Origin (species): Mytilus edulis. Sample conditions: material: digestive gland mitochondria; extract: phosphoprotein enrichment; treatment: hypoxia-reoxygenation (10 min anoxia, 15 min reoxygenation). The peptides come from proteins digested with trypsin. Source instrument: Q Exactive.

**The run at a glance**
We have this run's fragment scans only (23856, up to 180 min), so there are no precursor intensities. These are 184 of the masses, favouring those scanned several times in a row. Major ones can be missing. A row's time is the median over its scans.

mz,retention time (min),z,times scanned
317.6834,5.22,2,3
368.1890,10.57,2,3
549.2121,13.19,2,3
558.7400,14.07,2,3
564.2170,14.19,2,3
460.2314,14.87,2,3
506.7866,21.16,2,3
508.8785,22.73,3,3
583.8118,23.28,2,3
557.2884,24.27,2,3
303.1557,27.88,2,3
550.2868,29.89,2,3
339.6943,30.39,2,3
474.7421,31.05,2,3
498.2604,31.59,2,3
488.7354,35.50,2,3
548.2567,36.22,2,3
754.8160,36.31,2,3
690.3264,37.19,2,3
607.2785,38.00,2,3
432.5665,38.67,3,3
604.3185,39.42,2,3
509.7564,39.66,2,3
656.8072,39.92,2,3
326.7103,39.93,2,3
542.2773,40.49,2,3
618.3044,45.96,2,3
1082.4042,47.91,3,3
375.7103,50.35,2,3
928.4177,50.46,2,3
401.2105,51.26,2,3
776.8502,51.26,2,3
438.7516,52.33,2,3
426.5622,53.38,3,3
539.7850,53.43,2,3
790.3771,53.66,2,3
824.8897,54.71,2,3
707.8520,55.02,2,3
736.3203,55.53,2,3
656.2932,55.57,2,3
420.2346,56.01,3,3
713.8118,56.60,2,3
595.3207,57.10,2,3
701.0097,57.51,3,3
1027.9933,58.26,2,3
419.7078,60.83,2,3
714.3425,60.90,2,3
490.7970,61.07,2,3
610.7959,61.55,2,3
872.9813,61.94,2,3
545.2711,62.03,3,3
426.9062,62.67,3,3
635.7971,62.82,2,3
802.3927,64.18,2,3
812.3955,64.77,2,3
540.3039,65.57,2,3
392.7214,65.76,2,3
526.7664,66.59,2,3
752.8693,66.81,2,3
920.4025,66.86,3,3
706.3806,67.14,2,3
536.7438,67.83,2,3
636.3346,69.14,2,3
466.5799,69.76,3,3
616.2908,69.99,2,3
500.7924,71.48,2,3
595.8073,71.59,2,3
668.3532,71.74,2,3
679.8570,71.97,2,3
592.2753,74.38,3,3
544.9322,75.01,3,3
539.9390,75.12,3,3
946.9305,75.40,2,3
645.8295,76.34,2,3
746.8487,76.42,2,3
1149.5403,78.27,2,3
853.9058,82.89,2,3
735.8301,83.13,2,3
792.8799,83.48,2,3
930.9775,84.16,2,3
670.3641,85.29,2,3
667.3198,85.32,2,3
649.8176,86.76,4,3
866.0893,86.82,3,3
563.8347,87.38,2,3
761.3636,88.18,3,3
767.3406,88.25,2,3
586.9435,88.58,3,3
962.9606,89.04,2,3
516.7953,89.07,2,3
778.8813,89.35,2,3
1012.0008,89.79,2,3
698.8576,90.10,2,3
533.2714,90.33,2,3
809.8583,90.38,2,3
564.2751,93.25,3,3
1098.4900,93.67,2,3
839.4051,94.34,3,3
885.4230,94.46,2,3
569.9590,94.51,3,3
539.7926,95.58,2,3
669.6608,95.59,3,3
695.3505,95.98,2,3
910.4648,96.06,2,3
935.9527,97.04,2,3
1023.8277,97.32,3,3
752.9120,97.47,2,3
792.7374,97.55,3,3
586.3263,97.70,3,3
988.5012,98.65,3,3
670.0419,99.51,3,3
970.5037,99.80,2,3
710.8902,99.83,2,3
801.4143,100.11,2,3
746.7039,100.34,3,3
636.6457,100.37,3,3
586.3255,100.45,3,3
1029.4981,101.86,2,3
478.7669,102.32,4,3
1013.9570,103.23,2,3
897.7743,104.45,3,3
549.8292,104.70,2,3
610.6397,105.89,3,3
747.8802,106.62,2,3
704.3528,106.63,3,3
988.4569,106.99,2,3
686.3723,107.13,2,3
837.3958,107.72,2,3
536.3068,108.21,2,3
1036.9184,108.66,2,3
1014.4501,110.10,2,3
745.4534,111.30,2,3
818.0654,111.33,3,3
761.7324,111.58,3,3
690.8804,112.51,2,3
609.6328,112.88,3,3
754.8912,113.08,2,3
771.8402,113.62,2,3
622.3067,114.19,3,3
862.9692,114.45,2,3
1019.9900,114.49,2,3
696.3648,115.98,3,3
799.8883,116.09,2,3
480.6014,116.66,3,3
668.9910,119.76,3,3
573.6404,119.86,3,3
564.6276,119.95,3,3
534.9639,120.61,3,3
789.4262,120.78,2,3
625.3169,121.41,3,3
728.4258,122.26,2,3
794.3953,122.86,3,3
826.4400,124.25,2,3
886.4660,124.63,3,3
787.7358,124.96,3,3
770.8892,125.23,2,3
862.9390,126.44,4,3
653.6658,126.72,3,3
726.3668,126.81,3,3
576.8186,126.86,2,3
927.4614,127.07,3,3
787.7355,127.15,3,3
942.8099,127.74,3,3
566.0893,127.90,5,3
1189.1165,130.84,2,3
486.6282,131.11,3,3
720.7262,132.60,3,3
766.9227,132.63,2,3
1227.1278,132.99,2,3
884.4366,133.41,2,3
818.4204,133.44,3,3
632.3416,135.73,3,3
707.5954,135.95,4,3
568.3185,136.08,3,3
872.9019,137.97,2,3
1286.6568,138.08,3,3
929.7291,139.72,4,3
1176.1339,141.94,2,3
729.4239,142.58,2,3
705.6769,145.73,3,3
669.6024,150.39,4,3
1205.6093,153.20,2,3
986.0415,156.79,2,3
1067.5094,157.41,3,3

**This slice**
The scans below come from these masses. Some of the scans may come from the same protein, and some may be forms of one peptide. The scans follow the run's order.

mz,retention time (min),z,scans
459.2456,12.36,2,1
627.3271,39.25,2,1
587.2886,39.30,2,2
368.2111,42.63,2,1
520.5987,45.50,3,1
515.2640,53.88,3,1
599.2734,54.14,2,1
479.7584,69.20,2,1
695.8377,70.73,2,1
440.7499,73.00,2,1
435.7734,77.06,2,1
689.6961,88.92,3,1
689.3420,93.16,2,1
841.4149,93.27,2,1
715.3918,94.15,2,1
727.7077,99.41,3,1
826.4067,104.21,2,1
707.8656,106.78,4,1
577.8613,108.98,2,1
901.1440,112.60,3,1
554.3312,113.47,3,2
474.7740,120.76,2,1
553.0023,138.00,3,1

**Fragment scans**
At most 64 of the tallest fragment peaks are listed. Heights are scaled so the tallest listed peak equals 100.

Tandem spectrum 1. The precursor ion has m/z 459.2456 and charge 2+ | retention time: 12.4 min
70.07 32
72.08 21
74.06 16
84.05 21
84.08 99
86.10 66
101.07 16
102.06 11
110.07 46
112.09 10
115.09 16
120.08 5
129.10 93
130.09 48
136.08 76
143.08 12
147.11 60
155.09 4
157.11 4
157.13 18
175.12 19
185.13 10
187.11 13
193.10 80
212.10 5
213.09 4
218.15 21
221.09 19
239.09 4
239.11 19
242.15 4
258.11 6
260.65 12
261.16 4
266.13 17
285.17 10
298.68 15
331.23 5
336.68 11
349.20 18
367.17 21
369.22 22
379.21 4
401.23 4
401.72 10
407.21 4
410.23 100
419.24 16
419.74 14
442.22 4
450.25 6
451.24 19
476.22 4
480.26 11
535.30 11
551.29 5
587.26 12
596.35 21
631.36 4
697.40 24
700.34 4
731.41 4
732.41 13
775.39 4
Matches: {"GYTHQLAK": "95%"}
From: HSD17B12 (MEDL_21946, A0A8S3RGL6)
Explained peaks: y1 +K (147.11), y2 +A (218.15), y3 +L (331.23), y5 +HQ (596.35), y5++ (298.68), y6 +T (697.40), y6++ (349.20), b2 +GY (221.09), b5 +THQ (587.26), b6 +L (700.34), y1-H2O (129.10), y1-NH3 (130.09), a2 (193.10), precursor-H2O++ (450.25), int THQ (367.17), int HQL (379.21), int THQL (480.26), immonium T (74.06), immonium Q-NH3 (84.05), immonium K-NH3 (84.08), immonium L/I (86.10), immonium Q (101.07), immonium H (110.07), immonium Y (136.08)

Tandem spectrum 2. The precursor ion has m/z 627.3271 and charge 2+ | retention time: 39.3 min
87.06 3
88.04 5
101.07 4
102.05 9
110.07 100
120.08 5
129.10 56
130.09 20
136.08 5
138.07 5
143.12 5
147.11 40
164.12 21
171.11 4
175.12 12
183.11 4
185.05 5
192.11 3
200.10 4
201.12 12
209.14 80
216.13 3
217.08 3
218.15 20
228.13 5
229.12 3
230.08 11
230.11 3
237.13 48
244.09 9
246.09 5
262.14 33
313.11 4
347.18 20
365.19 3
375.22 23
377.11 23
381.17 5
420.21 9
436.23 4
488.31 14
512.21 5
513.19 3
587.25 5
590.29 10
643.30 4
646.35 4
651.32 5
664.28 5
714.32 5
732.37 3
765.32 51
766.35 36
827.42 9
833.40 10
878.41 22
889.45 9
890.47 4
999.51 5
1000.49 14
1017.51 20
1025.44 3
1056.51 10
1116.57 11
Matches: {"HVQANTDILDK": "99%"}
From: Pyridoxal-dependent decarboxylase domain-containing protein 1 (MEDL_21989, A0A8S3RI47)
Explained peaks: y1 +K (147.11), y2 +D (262.14), y3 +L (375.22), y4 +I (488.31), y8 (889.45), y9 +Q (1017.51), y10 +V (1116.57), b2 +HV (237.13), b3 +Q (365.19), b4 +A (436.23), b6 +NT (651.32), b7 +D (766.35), y1-H2O (129.10), y1-NH3 (130.09), y9-H2O (999.51), y9-NH3 (1000.49), b3-H2O (347.18), a2 (209.14), int QA (200.10), int DI-CO (201.12), int TD (217.08), int VQ (228.13), int DI (229.12), immonium N (87.06), immonium D (88.04), immonium Q (101.07), immonium H (110.07)
Apparently also in the isolation window: DNM(ox)ITEDSDAK [z=2] - y2 (218.15), b2 (230.08), b3 (377.11), y4 (420.21), y6 (664.28), y7 (765.32), y8 (878.41), y9 (1025.44)

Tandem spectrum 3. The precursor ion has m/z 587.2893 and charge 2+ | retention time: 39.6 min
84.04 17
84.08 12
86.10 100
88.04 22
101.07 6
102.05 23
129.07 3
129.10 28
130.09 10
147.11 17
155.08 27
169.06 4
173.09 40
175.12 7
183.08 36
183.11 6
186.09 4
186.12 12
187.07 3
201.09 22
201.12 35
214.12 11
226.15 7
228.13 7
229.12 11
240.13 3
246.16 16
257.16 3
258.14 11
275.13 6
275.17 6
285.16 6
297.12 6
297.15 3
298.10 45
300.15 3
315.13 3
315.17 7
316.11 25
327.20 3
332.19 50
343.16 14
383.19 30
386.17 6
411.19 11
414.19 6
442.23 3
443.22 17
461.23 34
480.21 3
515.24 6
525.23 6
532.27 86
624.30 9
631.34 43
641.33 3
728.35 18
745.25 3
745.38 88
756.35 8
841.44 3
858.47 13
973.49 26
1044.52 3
Matches: {"EADINVAEGQK": "99%"}
From: Uncharacterized protein C16G5.07c,Stomatin-like protein 2, mitochondrial (MEDL_5440, A0A8S3Q175)
Explained peaks: y1 +K (147.11), y2 +Q (275.17), y3 +G (332.19), y4 +E (461.23), y5 +A (532.27), y6 +V (631.34), y7 +N (745.38), y8 +I (858.47), y9 +D (973.49), y10 +A (1044.52), b2 +EA (201.09), b3 +D (316.11), y1-H2O (129.10), y1-NH3 (130.09), y2-H2O (257.16), y2-NH3 (258.14), y3-NH3 (315.17), y4-H2O (443.22), y5-NH3 (515.24), y7-NH3 (728.35), y8-NH3 (841.44), b2-H2O (183.08), b3-H2O (298.10), b4-H2O (411.19), b5-H2O (525.23), b6-H2O (624.30), a1 (102.05), a2 (173.09), int GQ (186.09), int NV-CO (186.12), int AD (187.07), int DI-CO (201.12), int NV (214.12), int IN (228.13), int DI (229.12), int NVA (285.16), int EGQ-H2O (297.12), int ADI (300.15), int EGQ (315.13), int INV (327.20), int DIN (343.16), int AEGQ (386.17), int ADIN (414.19), int DINV (442.23), immonium E-H2O (84.04), immonium K-NH3 (84.08), immonium L/I (86.10), immonium D (88.04), immonium Q (101.07)

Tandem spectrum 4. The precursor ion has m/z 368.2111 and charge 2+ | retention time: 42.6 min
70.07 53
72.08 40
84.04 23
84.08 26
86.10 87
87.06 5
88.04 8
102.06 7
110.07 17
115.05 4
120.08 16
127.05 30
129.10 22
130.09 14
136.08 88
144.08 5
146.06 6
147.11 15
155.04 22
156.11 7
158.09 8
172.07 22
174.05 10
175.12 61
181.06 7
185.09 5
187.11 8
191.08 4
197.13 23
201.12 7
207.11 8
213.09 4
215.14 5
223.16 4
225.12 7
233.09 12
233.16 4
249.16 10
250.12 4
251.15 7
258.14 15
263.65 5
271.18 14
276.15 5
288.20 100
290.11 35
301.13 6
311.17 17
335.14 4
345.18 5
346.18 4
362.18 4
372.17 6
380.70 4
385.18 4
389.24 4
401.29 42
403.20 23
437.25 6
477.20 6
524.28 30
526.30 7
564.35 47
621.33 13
Matches: no reliable match

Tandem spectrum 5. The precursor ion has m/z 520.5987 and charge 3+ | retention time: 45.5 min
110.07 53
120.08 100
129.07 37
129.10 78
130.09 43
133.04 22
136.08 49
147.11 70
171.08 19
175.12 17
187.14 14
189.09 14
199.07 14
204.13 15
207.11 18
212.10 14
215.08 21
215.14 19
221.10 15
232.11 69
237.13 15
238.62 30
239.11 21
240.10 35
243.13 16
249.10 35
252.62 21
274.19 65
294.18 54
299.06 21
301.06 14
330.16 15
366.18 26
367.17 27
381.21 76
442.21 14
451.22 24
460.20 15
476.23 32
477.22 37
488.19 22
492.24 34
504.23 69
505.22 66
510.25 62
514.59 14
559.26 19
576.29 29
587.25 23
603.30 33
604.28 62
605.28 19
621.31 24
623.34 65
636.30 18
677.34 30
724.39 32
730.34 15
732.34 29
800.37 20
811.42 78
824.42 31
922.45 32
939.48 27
Matches: {"QQQHVQSTLESFK": "99%"}
From: SH3 domain-binding glutamic acid-rich protein (MEDL_37818, A0A8S3SSU4)
Explained peaks: y1 +K (147.11), y2 +F (294.18), y3 +S (381.21), y4 +E (510.25), y5 +L (623.34), y6 +T (724.39), y7 +S (811.42), y8 +Q (939.48), b5 (621.31), y1-H2O (129.10), y1-NH3 (130.09), y4-H2O (492.24), y8-NH3 (922.45), b2-H2O (239.11), b2-NH3 (240.10), b3-H2O (367.17), b4-H2O (504.23), b4-NH3 (505.22), b4-H2O++ (252.62), b5-H2O (603.30), b5-NH3 (604.28), b6-NH3 (732.34), b6-H2O++ (366.18), precursor-H2O+++ (514.59), int ST-H2O (171.08), int TL-CO (187.14), int ST (189.09), int TL (215.14), int HV (237.13), int LE (243.13), int LES (330.16), immonium H (110.07), immonium F (120.08)

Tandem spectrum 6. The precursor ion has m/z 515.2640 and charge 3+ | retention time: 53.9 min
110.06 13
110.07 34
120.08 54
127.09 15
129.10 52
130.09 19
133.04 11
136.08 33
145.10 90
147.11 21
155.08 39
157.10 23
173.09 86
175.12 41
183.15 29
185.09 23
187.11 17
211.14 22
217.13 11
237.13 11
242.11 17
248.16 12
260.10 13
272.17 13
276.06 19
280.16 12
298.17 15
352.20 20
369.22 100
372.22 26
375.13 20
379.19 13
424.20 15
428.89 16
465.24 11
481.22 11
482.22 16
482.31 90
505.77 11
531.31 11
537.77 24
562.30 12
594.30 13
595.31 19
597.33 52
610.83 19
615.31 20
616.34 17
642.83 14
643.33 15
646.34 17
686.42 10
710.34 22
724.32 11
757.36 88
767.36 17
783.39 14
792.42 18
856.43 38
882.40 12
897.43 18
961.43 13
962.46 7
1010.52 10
Matches: {"ATSPLLNHDLSM(ox)TK": "99%"}
From: CUB domain-containing protein (MEDL_17712, A0A8S3R355)
Explained peaks: y1 +K (147.11), y2 +T (248.16), y4 +SM(ox) (482.22), y5 +L (595.31), y6 +D (710.34), y7++ +H (424.20), y8 +N (961.43), y8++ (481.22), y9++ +L (537.77), y10++ +L (594.30), y11++ +P (642.83), y11+++ (428.89), b2 +AT (173.09), y1-H2O (129.10), y1-NH3 (130.09), y5-CH4SO (531.31), y6-CH4SO (646.34), y7-CH4SO (783.39), y8-CH4SO (897.43), y9-CH4SO (1010.52), y9-CH4SO++ (505.77), y10-CH4SO++ (562.30), y11-CH4SO++ (610.83), b2-H2O (155.08), b3-H2O (242.11), a2 (145.10), int SPL-H2O (280.16), int SPL (298.17), immonium H (110.07), y11++ 13C (643.33)
Apparently also in the isolation window: TAVC(cam)DIPPR [z=2] - y1 (175.12), y3 (369.22), y4 (482.31), y5 (597.33), y6 (757.36), y7 (856.43)

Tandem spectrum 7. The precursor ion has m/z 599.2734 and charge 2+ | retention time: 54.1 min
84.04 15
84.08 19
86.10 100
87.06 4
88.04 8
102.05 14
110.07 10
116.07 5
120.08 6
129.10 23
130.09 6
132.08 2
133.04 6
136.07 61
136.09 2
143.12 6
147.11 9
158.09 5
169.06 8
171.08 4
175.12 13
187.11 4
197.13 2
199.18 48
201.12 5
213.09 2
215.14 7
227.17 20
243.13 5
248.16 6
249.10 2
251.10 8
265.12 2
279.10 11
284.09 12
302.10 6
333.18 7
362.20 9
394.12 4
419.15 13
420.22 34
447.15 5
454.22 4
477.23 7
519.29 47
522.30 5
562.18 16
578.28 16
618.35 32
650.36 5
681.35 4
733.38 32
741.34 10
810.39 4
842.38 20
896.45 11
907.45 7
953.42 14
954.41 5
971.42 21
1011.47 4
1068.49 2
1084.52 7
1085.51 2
Matches: {"EGDYDVVSGTR": "99%"}
From: Dolichol-phosphate mannosyltransferase subunit 1 (MEDL_40196, A0A8S3T029)
Explained peaks: y1 +R (175.12), y3 +GT (333.18), y4 +S (420.22), y5 +V (519.29), y6 +V (618.35), y7 +D (733.38), y8 +Y (896.45), y9 +D (1011.47), y10 +G (1068.49), b3 +EGD (302.10), y1-NH3 (158.09), b2-H2O (169.06), b3-H2O (284.09), b4-H2O (447.15), b5-H2O (562.18), a1 (102.05), int DYD (394.12), immonium E-H2O (84.04), immonium D (88.04), immonium Y (136.07)

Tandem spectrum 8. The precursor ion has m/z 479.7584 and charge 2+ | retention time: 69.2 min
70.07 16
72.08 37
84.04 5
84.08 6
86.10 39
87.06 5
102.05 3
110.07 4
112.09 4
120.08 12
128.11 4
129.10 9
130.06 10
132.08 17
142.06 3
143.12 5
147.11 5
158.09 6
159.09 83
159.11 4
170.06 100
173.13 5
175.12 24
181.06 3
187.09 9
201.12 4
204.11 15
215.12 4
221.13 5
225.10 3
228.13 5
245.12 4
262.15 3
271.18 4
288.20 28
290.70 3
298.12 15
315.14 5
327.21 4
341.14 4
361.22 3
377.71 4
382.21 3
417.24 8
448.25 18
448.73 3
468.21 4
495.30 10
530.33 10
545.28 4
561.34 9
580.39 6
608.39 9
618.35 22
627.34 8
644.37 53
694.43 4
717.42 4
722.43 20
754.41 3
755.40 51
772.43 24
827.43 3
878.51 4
Matches: {"WQNLELR": "99%"}
From: CUB domain-containing protein (MEDL_17712, A0A8S3R355)
Explained peaks: y1 +R (175.12), y2 +L (288.20), y3 +E (417.24), y4 +L (530.33), y5 +N (644.37), y6 +Q (772.43), b2 +WQ (315.14), y1-NH3 (158.09), y2-NH3 (271.18), y5-NH3 (627.34), y6-H2O (754.41), y6-NH3 (755.40), y6-H2O++ (377.71), b2-NH3 (298.12), int NL (228.13), immonium E-H2O (84.04), immonium L/I (86.10), immonium N (87.06), immonium E (102.05), immonium R-NH3 (112.09), immonium W (159.09)

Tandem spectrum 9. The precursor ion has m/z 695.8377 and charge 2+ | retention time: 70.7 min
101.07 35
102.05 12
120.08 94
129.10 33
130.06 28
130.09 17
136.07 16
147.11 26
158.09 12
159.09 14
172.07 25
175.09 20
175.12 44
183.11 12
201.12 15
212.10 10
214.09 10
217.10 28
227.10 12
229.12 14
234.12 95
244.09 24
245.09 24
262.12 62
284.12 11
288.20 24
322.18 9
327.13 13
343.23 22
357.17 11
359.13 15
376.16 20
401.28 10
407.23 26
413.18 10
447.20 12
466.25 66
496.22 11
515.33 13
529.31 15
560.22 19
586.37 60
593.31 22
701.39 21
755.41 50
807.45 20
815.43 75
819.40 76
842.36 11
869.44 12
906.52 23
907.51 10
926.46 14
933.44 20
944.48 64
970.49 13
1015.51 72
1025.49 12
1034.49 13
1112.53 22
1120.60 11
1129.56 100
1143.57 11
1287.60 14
Matches: {"IDQTNPEWM(ox)IK": "90%"}
From: COP9 signalosome complex subunit 4 (MEDL_24758, A0A8S3RWI4)
Explained peaks: y1 +K (147.11), y3 +M(ox)I (407.23), y4 +W (593.31), y6 +PE (819.40), y7 +N (933.44), y8 +T (1034.49), b2 +ID (229.12), b3 +Q (357.17), y1-H2O (129.10), y1-NH3 (130.09), y3-CH4SO (343.23), y4-CH4SO (529.31), y6-CH4SO (755.41), y7-CH4SO (869.44), y8-CH4SO (970.49), a2 (201.12), immonium Q (101.07), immonium E (102.05), immonium W (159.09)

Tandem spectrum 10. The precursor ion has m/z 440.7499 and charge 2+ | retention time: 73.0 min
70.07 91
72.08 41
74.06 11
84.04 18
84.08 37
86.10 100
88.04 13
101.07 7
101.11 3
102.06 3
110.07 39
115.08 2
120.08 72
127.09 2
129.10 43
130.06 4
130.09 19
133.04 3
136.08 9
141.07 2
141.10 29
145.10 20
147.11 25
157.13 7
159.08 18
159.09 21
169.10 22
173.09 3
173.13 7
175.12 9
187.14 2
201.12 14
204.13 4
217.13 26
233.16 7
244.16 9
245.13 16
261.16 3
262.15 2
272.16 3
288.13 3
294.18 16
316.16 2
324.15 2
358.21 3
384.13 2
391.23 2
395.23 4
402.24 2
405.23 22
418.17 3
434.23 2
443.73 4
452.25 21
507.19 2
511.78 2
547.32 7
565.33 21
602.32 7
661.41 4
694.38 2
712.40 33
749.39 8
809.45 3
Matches: {"APFIGTFK": "99%"}
From: Uncharacterized protein (MEDL_10751, A0A8S3QKQ5)
Explained peaks: y1 +K (147.11), y2 +F (294.18), y3 +T (395.23), y4 +G (452.25), y5 +I (565.33), y6 +F (712.40), y7 +P (809.45), y7++ (405.23), b2 +AP (169.10), b3 +F (316.16), y1-H2O (129.10), y1-NH3 (130.09), y4-H2O (434.23), y5-H2O (547.32), a2 (141.10), int GT-H2O (141.07), int GT (159.08), int PF-CO (217.13), int FI-CO (233.16), int PF (245.13), int FI (261.16), int PFI (358.21), immonium P (70.07), immonium T (74.06), immonium K-NH3 (84.08), immonium L/I (86.10), immonium K (101.11), immonium F (120.08)

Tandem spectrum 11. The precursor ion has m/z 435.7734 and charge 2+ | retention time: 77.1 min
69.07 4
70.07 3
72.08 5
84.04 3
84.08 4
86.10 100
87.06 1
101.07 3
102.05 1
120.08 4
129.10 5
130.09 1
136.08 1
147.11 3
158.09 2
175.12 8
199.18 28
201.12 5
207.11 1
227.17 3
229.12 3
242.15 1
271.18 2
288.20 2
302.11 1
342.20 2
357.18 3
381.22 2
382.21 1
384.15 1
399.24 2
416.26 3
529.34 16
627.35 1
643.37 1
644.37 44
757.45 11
Matches: {"IIDIQLR": "99%"}
From: CUB domain-containing protein (MEDL_17712, A0A8S3R355)
Explained peaks: y1 +R (175.12), y2 +L (288.20), y3 +Q (416.26), y4 +I (529.34), y5 +D (644.37), y6 +I (757.45), b2 +II (227.17), b3 +D (342.20), y1-NH3 (158.09), y2-NH3 (271.18), y3-NH3 (399.24), y5-NH3 (627.35), a2 (199.18), int ID-CO (201.12), int ID (229.12), int IQ (242.15), int DIQ (357.18), immonium Q-NH3 (84.04), immonium L/I (86.10), immonium Q (101.07)

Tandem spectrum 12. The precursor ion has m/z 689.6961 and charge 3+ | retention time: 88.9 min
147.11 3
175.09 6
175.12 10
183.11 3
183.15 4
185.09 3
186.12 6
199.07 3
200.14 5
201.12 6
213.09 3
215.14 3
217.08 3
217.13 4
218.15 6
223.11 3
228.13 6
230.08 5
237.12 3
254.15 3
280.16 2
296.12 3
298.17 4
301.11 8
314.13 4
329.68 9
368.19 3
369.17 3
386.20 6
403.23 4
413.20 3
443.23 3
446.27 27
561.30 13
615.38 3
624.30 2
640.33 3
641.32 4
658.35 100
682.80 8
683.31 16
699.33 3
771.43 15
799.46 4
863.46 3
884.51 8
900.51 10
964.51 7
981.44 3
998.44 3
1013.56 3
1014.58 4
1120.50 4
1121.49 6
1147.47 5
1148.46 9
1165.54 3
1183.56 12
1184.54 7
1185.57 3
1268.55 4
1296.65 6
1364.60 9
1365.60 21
Matches: {"GKPLSYYTGSELLPDTVAR": "90%"}
From: CUB domain-containing protein (MEDL_17712, A0A8S3R355)
Explained peaks: y1 +R (175.12), y4 +TVA (446.27), y5 +D (561.30), y6 +P (658.35), y6++ (329.68), y7 +L (771.43), y8 +L (884.51), y9 +E (1013.56), b2 +GK (186.12), b11 (1183.56), b12 +L (1296.65), y6-NH3 (641.32), b11-H2O (1165.54), int LS-H2O (183.11), int PD-CO (185.09), int SE-H2O (199.07), int LS (201.12), int PD (213.09), int SE (217.08), int PLS-H2O (280.16), int PDT-H2O (296.12), int PLS (298.17), int PDT (314.13), int PDTV (413.20), int PLSYY (624.30)

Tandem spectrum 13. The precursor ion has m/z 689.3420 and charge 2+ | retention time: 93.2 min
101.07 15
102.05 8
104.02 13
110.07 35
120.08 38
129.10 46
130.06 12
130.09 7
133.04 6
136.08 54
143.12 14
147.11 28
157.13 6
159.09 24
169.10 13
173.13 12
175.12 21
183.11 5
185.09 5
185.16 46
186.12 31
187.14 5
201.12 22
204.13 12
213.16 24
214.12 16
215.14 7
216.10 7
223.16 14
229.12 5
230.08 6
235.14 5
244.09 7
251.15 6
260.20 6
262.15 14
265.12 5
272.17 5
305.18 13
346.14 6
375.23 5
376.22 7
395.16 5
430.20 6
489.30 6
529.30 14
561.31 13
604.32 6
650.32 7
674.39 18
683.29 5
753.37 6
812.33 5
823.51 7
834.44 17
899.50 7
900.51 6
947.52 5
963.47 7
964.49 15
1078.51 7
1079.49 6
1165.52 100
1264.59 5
Matches: {"IVSDC(cam)ELWLSR": "99%"}
From: Pyridoxal-dependent decarboxylase domain-containing protein 1 (MEDL_21989, A0A8S3RI47)
Explained peaks: y1 +R (175.12), y2 +S (262.15), y3 +L (375.23), y4 +W (561.31), y5 +L (674.39), y7 +C(cam)E (963.47), y8 +D (1078.51), y9 +S (1165.52), y10 +V (1264.59), b2 +IV (213.16), a2 (185.16), immonium E (102.05), immonium C(cam) (133.04), immonium W (159.09)
Apparently also in the isolation window: VNDTIMVDIATGK [z=2] - y1 (147.11), y2 (204.13), b2 (214.12), y3 (305.18), y4 (376.22), y5 (489.30), y8 (834.44), y9 (947.52)

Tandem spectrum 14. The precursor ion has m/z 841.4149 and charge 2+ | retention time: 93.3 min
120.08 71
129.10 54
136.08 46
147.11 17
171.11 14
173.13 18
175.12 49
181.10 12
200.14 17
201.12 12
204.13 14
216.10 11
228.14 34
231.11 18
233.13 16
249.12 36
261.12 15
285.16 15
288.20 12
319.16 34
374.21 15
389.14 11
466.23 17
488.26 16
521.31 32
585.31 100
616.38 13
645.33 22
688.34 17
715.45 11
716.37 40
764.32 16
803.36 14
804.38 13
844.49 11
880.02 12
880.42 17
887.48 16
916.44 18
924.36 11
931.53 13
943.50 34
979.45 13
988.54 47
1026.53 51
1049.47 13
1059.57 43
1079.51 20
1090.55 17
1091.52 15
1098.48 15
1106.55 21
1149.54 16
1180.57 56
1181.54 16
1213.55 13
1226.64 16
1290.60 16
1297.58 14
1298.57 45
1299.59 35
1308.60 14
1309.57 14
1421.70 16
Matches: {"M(ox)LLQTYLDGNNDIR": "99%"}
From: a variant or close relative of CUB domain-containing protein (MEDL_17712, A0A8S3R355)
Explained peaks: y1 +R (175.12), y2 +I (288.20), y6 (688.34), y7 +D (803.36), y8 +L (916.44), y9 +Y (1079.51), y10 +T (1180.57), y11 +Q (1308.60), y12 +L (1421.70), b2 +M(ox)L (261.12), b3 +L (374.21), y11-H2O (1290.60), b5-H2O (585.31), a2 (233.13), immonium Y (136.08)

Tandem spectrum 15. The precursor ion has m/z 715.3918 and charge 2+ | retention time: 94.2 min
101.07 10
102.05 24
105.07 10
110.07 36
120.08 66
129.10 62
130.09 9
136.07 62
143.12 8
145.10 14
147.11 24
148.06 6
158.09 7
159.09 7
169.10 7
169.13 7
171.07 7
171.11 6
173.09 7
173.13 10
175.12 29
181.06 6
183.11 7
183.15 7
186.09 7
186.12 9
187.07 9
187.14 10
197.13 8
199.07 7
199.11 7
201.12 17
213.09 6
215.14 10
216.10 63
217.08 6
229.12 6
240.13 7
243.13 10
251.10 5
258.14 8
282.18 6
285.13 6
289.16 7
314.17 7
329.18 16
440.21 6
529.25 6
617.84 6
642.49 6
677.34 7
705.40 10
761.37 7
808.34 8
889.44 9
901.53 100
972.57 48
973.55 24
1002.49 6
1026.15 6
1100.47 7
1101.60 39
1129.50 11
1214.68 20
Matches: {"SQLEAPVAAFQIR": "99%"}
From: Delta-like protein (MEDL_56227, A0A8S3UE23)
Explained peaks: y1 +R (175.12), y6 (705.40), y8 +PV (901.53), y9 +A (972.57), y10 +E (1101.60), y11 +L (1214.68), b2 +SQ (216.10), b3 +L (329.18), y1-NH3 (158.09), b2-NH3 (199.07), b4-H2O (440.21), int VA-CO (143.12), int AP (169.10), int PV-CO (169.13), int VA (171.11), int PV (197.13), int LE-CO (215.14), int LE (243.13), int LEA (314.17), immonium Q (101.07), immonium E (102.05), immonium F (120.08)

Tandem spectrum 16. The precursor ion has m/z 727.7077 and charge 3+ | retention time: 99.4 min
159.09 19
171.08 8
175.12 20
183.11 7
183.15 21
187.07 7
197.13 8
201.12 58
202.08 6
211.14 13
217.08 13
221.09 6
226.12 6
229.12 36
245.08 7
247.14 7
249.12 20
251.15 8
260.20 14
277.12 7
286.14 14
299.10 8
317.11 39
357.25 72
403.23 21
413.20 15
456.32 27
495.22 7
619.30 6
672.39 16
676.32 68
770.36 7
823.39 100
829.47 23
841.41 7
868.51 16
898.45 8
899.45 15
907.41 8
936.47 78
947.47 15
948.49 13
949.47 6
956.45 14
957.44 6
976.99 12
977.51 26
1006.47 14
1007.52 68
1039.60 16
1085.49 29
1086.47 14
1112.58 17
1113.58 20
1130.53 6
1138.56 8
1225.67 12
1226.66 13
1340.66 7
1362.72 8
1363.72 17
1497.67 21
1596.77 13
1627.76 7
Matches: {"VEGYEQLHLDEPVTDVPLK": "99%"}
From: Uncharacterized protein (MEDL_405, A0A8S3PM81)
Explained peaks: y2 +LK (260.20), y3 +P (357.25), y4 +V (456.32), y6 +TD (672.39), y8 +PV (868.51), y10 +DE (1112.58), y11 +L (1225.67), y12 +H (1362.72), y16++ (948.49), y17++ +G (976.99), b2 +VE (229.12), b3 +G (286.14), b8 (956.45), a2 (201.12), int PVTD (413.20), int HLDE (495.22), y10 13C (1113.58)

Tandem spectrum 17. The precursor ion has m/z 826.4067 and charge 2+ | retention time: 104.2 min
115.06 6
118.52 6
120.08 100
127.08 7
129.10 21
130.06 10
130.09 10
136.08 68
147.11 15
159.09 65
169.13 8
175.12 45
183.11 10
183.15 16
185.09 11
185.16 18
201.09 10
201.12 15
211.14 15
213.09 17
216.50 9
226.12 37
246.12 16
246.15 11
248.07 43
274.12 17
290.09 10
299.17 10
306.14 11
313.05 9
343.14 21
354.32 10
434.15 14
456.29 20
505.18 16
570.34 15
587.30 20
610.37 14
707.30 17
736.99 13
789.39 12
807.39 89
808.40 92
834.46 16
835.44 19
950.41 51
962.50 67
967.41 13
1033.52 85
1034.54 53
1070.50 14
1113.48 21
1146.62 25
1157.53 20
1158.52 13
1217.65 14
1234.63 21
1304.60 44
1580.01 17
Matches: {"SC(cam)WALAQTYNPLAR selected as M+1": "99%"}
From: non-specific serine/threonine protein kinase (MEDL_48758, A0A8S3TXY1)
Explained peaks: y1 +R (175.12), y2 +A (246.15), y4 +PL (456.29), y5 +N (570.34), y8 +QTY (962.50), y10 +LA (1146.62), y11 +A (1217.65), b2 +SC(cam) (248.07), b3 +W (434.15), b4 +A (505.18), immonium Y (136.08), immonium W (159.09)

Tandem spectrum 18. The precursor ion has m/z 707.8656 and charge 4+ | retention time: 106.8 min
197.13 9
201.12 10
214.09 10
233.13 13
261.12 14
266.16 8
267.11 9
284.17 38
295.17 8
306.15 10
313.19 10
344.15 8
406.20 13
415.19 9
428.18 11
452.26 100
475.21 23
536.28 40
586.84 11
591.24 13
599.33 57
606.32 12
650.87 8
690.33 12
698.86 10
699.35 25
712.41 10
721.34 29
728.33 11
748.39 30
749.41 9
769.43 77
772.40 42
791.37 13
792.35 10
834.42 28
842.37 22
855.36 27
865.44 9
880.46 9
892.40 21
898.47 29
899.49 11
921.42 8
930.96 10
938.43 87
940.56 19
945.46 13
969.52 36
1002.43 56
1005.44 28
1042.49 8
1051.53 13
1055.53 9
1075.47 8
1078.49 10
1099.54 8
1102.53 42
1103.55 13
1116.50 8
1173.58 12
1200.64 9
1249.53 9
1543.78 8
Matches: {"KIIDKDINPYVDEWEAEGIFPAHK selected as M+1": "90%"}
From: AtuD (MEDL_7309, A0A8S3Q7W6)
Explained peaks: y2 +HK (284.17), y4 +PA (452.26), y5 +F (599.33), y6 +I (712.41), y7 +G (769.43), y8 +E (898.47), y9 +A (969.52), b8 (940.56), b10 +PY (1200.64), b13 +VDE (1543.78), b13++ (772.40), b14++ +W (865.44), y2-H2O (266.16), y8-H2O (880.46), int PAH (306.15), int PYVD (475.21)

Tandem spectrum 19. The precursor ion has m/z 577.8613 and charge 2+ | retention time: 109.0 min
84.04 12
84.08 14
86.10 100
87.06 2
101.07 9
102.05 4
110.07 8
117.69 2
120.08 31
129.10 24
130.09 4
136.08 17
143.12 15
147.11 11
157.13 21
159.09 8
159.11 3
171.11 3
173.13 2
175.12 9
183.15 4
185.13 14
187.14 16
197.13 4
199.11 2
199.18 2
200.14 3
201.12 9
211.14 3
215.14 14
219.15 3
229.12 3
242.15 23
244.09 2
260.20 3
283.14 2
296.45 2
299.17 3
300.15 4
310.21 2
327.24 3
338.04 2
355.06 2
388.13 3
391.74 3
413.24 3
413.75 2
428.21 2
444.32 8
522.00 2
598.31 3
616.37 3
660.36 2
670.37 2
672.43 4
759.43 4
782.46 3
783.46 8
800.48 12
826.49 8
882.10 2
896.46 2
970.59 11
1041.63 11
Matches: {"IAGLQIDAILK": "99%"}
From: Uncharacterized protein (MEDL_47413, A0A8S3TMD1)
Explained peaks: y1 +K (147.11), y2 +L (260.20), y4 +AI (444.32), y6 +ID (672.43), y7 +Q (800.48), y9 +GL (970.59), y10 +A (1041.63), b2 +IA (185.13), b3 +G (242.15), y1-H2O (129.10), y1-NH3 (130.09), y7-NH3 (783.46), y7-H2O++ (391.74), a2 (157.13), int GL-CO (143.12), int GL (171.11), int ID-CO (201.12), int ID (229.12), int GLQ (299.17), int IDA (300.15), int IDAI (413.24), int QIDA (428.21), immonium Q-NH3 (84.04), immonium K-NH3 (84.08), immonium L/I (86.10), immonium Q (101.07)

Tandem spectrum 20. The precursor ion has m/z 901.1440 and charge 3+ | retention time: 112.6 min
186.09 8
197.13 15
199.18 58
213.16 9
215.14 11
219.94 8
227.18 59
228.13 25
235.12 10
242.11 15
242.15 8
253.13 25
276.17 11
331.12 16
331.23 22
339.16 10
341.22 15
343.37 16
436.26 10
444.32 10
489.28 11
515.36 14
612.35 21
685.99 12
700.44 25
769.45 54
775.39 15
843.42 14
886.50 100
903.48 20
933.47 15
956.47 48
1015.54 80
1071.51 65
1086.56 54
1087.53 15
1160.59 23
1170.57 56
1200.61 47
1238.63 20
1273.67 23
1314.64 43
Matches: {"ILNSEAFKLEQINNAEGEANAILAK selected as M+1": "98%"}
From: Uncharacterized protein C16G5.07c,Stomatin-like protein 2, mitochondrial (MEDL_5440, A0A8S3Q175)
Explained peaks: y3 +LAK (331.23), y4 +I (444.32), y5 +A (515.36), y7 +AN (700.44), y9 +GE (886.50), y10 +E (1015.54), y11 +A (1086.56), y12 +N (1200.61), y13 +N (1314.64), b2 +IL (227.18), b3 +N (341.22), b7 (775.39), b8 +K (903.48), b11 +LEQ (1273.67), a2 (199.18), int NA (186.09), int LN (228.13), int QI (242.15), int FK (276.17), int NSE (331.12)

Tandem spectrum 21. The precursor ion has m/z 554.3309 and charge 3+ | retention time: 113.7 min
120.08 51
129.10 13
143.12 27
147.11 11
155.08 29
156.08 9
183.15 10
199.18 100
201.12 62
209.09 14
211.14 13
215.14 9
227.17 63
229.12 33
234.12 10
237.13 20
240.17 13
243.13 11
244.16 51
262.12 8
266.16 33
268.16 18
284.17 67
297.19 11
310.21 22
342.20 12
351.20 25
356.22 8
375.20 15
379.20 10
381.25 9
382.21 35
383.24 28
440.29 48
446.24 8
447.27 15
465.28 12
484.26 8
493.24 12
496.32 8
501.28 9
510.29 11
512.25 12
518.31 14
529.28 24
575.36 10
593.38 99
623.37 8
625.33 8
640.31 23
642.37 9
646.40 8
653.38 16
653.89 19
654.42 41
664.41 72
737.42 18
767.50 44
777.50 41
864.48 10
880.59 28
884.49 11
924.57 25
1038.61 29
Matches: {"ILEPGINFLAPIVHK": "99%"}
From: Uncharacterized protein C16G5.07c,Stomatin-like protein 2, mitochondrial (MEDL_5440, A0A8S3Q175)
Explained peaks: y1 +K (147.11), y2 +H (284.17), y3 +V (383.24), y4 +I (496.32), y5 +P (593.38), y5++ (297.19), y6 +A (664.41), y7 +L (777.50), y8 +F (924.57), y9 +N (1038.61), y12++ +PGI (653.38), b2 +IL (227.17), b3 +E (356.22), b5 +PG (510.29), b6 +I (623.37), b7 +N (737.42), b8 +F (884.49), y1-H2O (129.10), y2-H2O (266.16), a2 (199.18), int PG (155.08), int PI-CO (183.15), int PI (211.14), int LE-CO (215.14), int NF-CO (234.12), int VH (237.13), int LE (243.13), int NF (262.12), int PGI (268.16), int PIV (310.21), int INF (375.20), int APIV (381.25), int PGIN (382.21), int NFLA (446.24), int PIVH (447.27), int PGINF (529.28), immonium F (120.08), y12++ 13C (653.89)

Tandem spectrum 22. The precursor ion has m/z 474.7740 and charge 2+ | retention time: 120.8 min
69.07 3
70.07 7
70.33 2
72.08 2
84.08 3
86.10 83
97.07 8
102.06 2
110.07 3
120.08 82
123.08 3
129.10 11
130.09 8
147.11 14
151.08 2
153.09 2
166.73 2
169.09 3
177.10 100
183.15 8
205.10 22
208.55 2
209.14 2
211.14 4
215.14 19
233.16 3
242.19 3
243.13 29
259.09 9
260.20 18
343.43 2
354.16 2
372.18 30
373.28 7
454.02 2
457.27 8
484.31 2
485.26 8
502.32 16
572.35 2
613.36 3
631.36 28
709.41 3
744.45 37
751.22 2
Matches: {"GFLEEILK": "98%"}
From: COP9 signalosome complex subunit 4 (MEDL_24758, A0A8S3RWI4)
Explained peaks: y1 +K (147.11), y2 +L (260.20), y3 +I (373.28), y4 +E (502.32), y5 +E (631.36), y6 +L (744.45), b2 +GF (205.10), y1-H2O (129.10), y1-NH3 (130.09), y2-H2O (242.19), y4-H2O (484.31), y5-H2O (613.36), a2 (177.10), int LE-CO (215.14), int LE (243.13), int EE (259.09), int LEE-H2O (354.16), int LEE (372.18), int LEEI (485.26), immonium K-NH3 (84.08), immonium L/I (86.10), immonium E (102.06), immonium F (120.08)

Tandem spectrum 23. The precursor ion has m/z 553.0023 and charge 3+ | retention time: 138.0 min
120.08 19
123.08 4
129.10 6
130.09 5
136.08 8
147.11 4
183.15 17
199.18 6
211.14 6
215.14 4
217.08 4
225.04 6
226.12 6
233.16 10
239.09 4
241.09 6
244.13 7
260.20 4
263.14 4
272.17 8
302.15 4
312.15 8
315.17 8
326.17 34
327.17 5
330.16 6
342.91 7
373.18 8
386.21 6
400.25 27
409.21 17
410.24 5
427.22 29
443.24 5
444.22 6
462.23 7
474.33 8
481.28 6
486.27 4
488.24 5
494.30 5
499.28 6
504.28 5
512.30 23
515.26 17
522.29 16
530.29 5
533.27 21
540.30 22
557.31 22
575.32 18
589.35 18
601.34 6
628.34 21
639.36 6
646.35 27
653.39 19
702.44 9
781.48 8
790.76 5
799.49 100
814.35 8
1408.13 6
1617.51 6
Matches: {"IFATAAALVPLDTLIK": "99%"}
From: AtuD (MEDL_7309, A0A8S3Q7W6)
Explained peaks: y1 +K (147.11), y2 +I (260.20), y4 +TL (474.33), y5 +D (589.35), y6 +L (702.44), y7 +P (799.49), y7++ (400.25), b5 (504.28), b6 +A (575.32), b7 +A (646.35), y1-H2O (129.10), y1-NH3 (130.09), y7-H2O (781.48), b5-H2O (486.27), b6-H2O (557.31), b7-H2O (628.34), a2 (233.16), int PL-CO (183.15), int PL (211.14), int TL (215.14), int DT (217.08), int ATA-H2O (226.12), int ATA (244.13), int LDT-H2O (312.15), int ATAA (315.17), int PLD (326.17), int LDT (330.16), int PLDT (427.22), int PLDTL (540.30), int PLDTLI (653.39), immonium F (120.08)

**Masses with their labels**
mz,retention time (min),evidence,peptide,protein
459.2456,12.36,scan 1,GYTHQLAK,HSD17B12 (A0A8S3RGL6)
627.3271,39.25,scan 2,HVQANTDILDK,Pyridoxal-dependent decarboxylase domain-containing protein 1 (A0A8S3RI47)
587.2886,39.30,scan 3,EADINVAEGQK,"Uncharacterized protein C16G5.07c,Stomatin-like protein 2, mitochondrial (A0A8S3Q175)"
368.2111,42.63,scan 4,unknown,-
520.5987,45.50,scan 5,QQQHVQSTLESFK,SH3 domain-binding glutamic acid-rich protein (A0A8S3SSU4)
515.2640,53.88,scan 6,ATSPLLNHDLSM(ox)TK,CUB domain-containing protein (A0A8S3R355)
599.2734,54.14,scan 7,EGDYDVVSGTR,Dolichol-phosphate mannosyltransferase subunit 1 (A0A8S3T029)
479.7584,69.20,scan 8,WQNLELR,CUB domain-containing protein (A0A8S3R355)
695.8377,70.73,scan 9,IDQTNPEWM(ox)IK,COP9 signalosome complex subunit 4 (A0A8S3RWI4)
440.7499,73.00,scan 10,APFIGTFK,Uncharacterized protein (A0A8S3QKQ5)
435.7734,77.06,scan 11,IIDIQLR,CUB domain-containing protein (A0A8S3R355)
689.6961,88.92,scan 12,GKPLSYYTGSELLPDTVAR,CUB domain-containing protein (A0A8S3R355)
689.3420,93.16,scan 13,IVSDC(cam)ELWLSR,Pyridoxal-dependent decarboxylase domain-containing protein 1 (A0A8S3RI47)
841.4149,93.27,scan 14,M(ox)LLQTYLDGNNDIR,a variant or close relative of CUB domain-containing protein (A0A8S3R355)
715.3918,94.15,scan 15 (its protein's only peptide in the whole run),SQLEAPVAAFQIR,Delta-like protein (A0A8S3UE23) (rests on one peptide)
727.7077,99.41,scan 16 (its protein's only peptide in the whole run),VEGYEQLHLDEPVTDVPLK,Uncharacterized protein (A0A8S3PM81) (rests on one peptide)
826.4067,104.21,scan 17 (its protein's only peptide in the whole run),SC(cam)WALAQTYNPLAR selected as M+1,non-specific serine/threonine protein kinase (A0A8S3TXY1) (rests on one peptide)
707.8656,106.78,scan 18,KIIDKDINPYVDEWEAEGIFPAHK selected as M+1,AtuD (A0A8S3Q7W6)
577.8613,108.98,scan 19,IAGLQIDAILK,Uncharacterized protein (A0A8S3TMD1)
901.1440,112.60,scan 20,ILNSEAFKLEQINNAEGEANAILAK selected as M+1,"Uncharacterized protein C16G5.07c,Stomatin-like protein 2, mitochondrial (A0A8S3Q175)"
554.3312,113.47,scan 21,ILEPGINFLAPIVHK,"Uncharacterized protein C16G5.07c,Stomatin-like protein 2, mitochondrial (A0A8S3Q175)"
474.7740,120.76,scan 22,GFLEEILK,COP9 signalosome complex subunit 4 (A0A8S3RWI4)
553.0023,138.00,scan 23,IFATAAALVPLDTLIK,AtuD (A0A8S3Q7W6)

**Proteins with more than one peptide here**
- Scans 2 and 13: 2 peptides of Pyridoxal-dependent decarboxylase domain-containing protein 1 (MEDL_21989, A0A8S3RI47). These scans cover residues 65-75 and 178-188 of its 830 residues.
- Scans 3, 20 and 21: 3 peptides of Uncharacterized protein C16G5.07c,Stomatin-like protein 2, mitochondrial (MEDL_5440, A0A8S3Q175). These scans cover residues 57-71, 182-192 and 196-220 of its 342 residues.
- Scans 6, 8, 11, 12 and 14: 5 peptides of CUB domain-containing protein (MEDL_17712, A0A8S3R355) or of its close relatives.
- Scans 9 and 22: 2 peptides of COP9 signalosome complex subunit 4 (MEDL_24758, A0A8S3RWI4). These scans cover residues 541-548 and 901-911 of its 920 residues.
- Scans 18 and 23: 2 peptides of AtuD (MEDL_7309, A0A8S3Q7W6). These scans cover residues 52-75 and 280-295 of its 423 residues.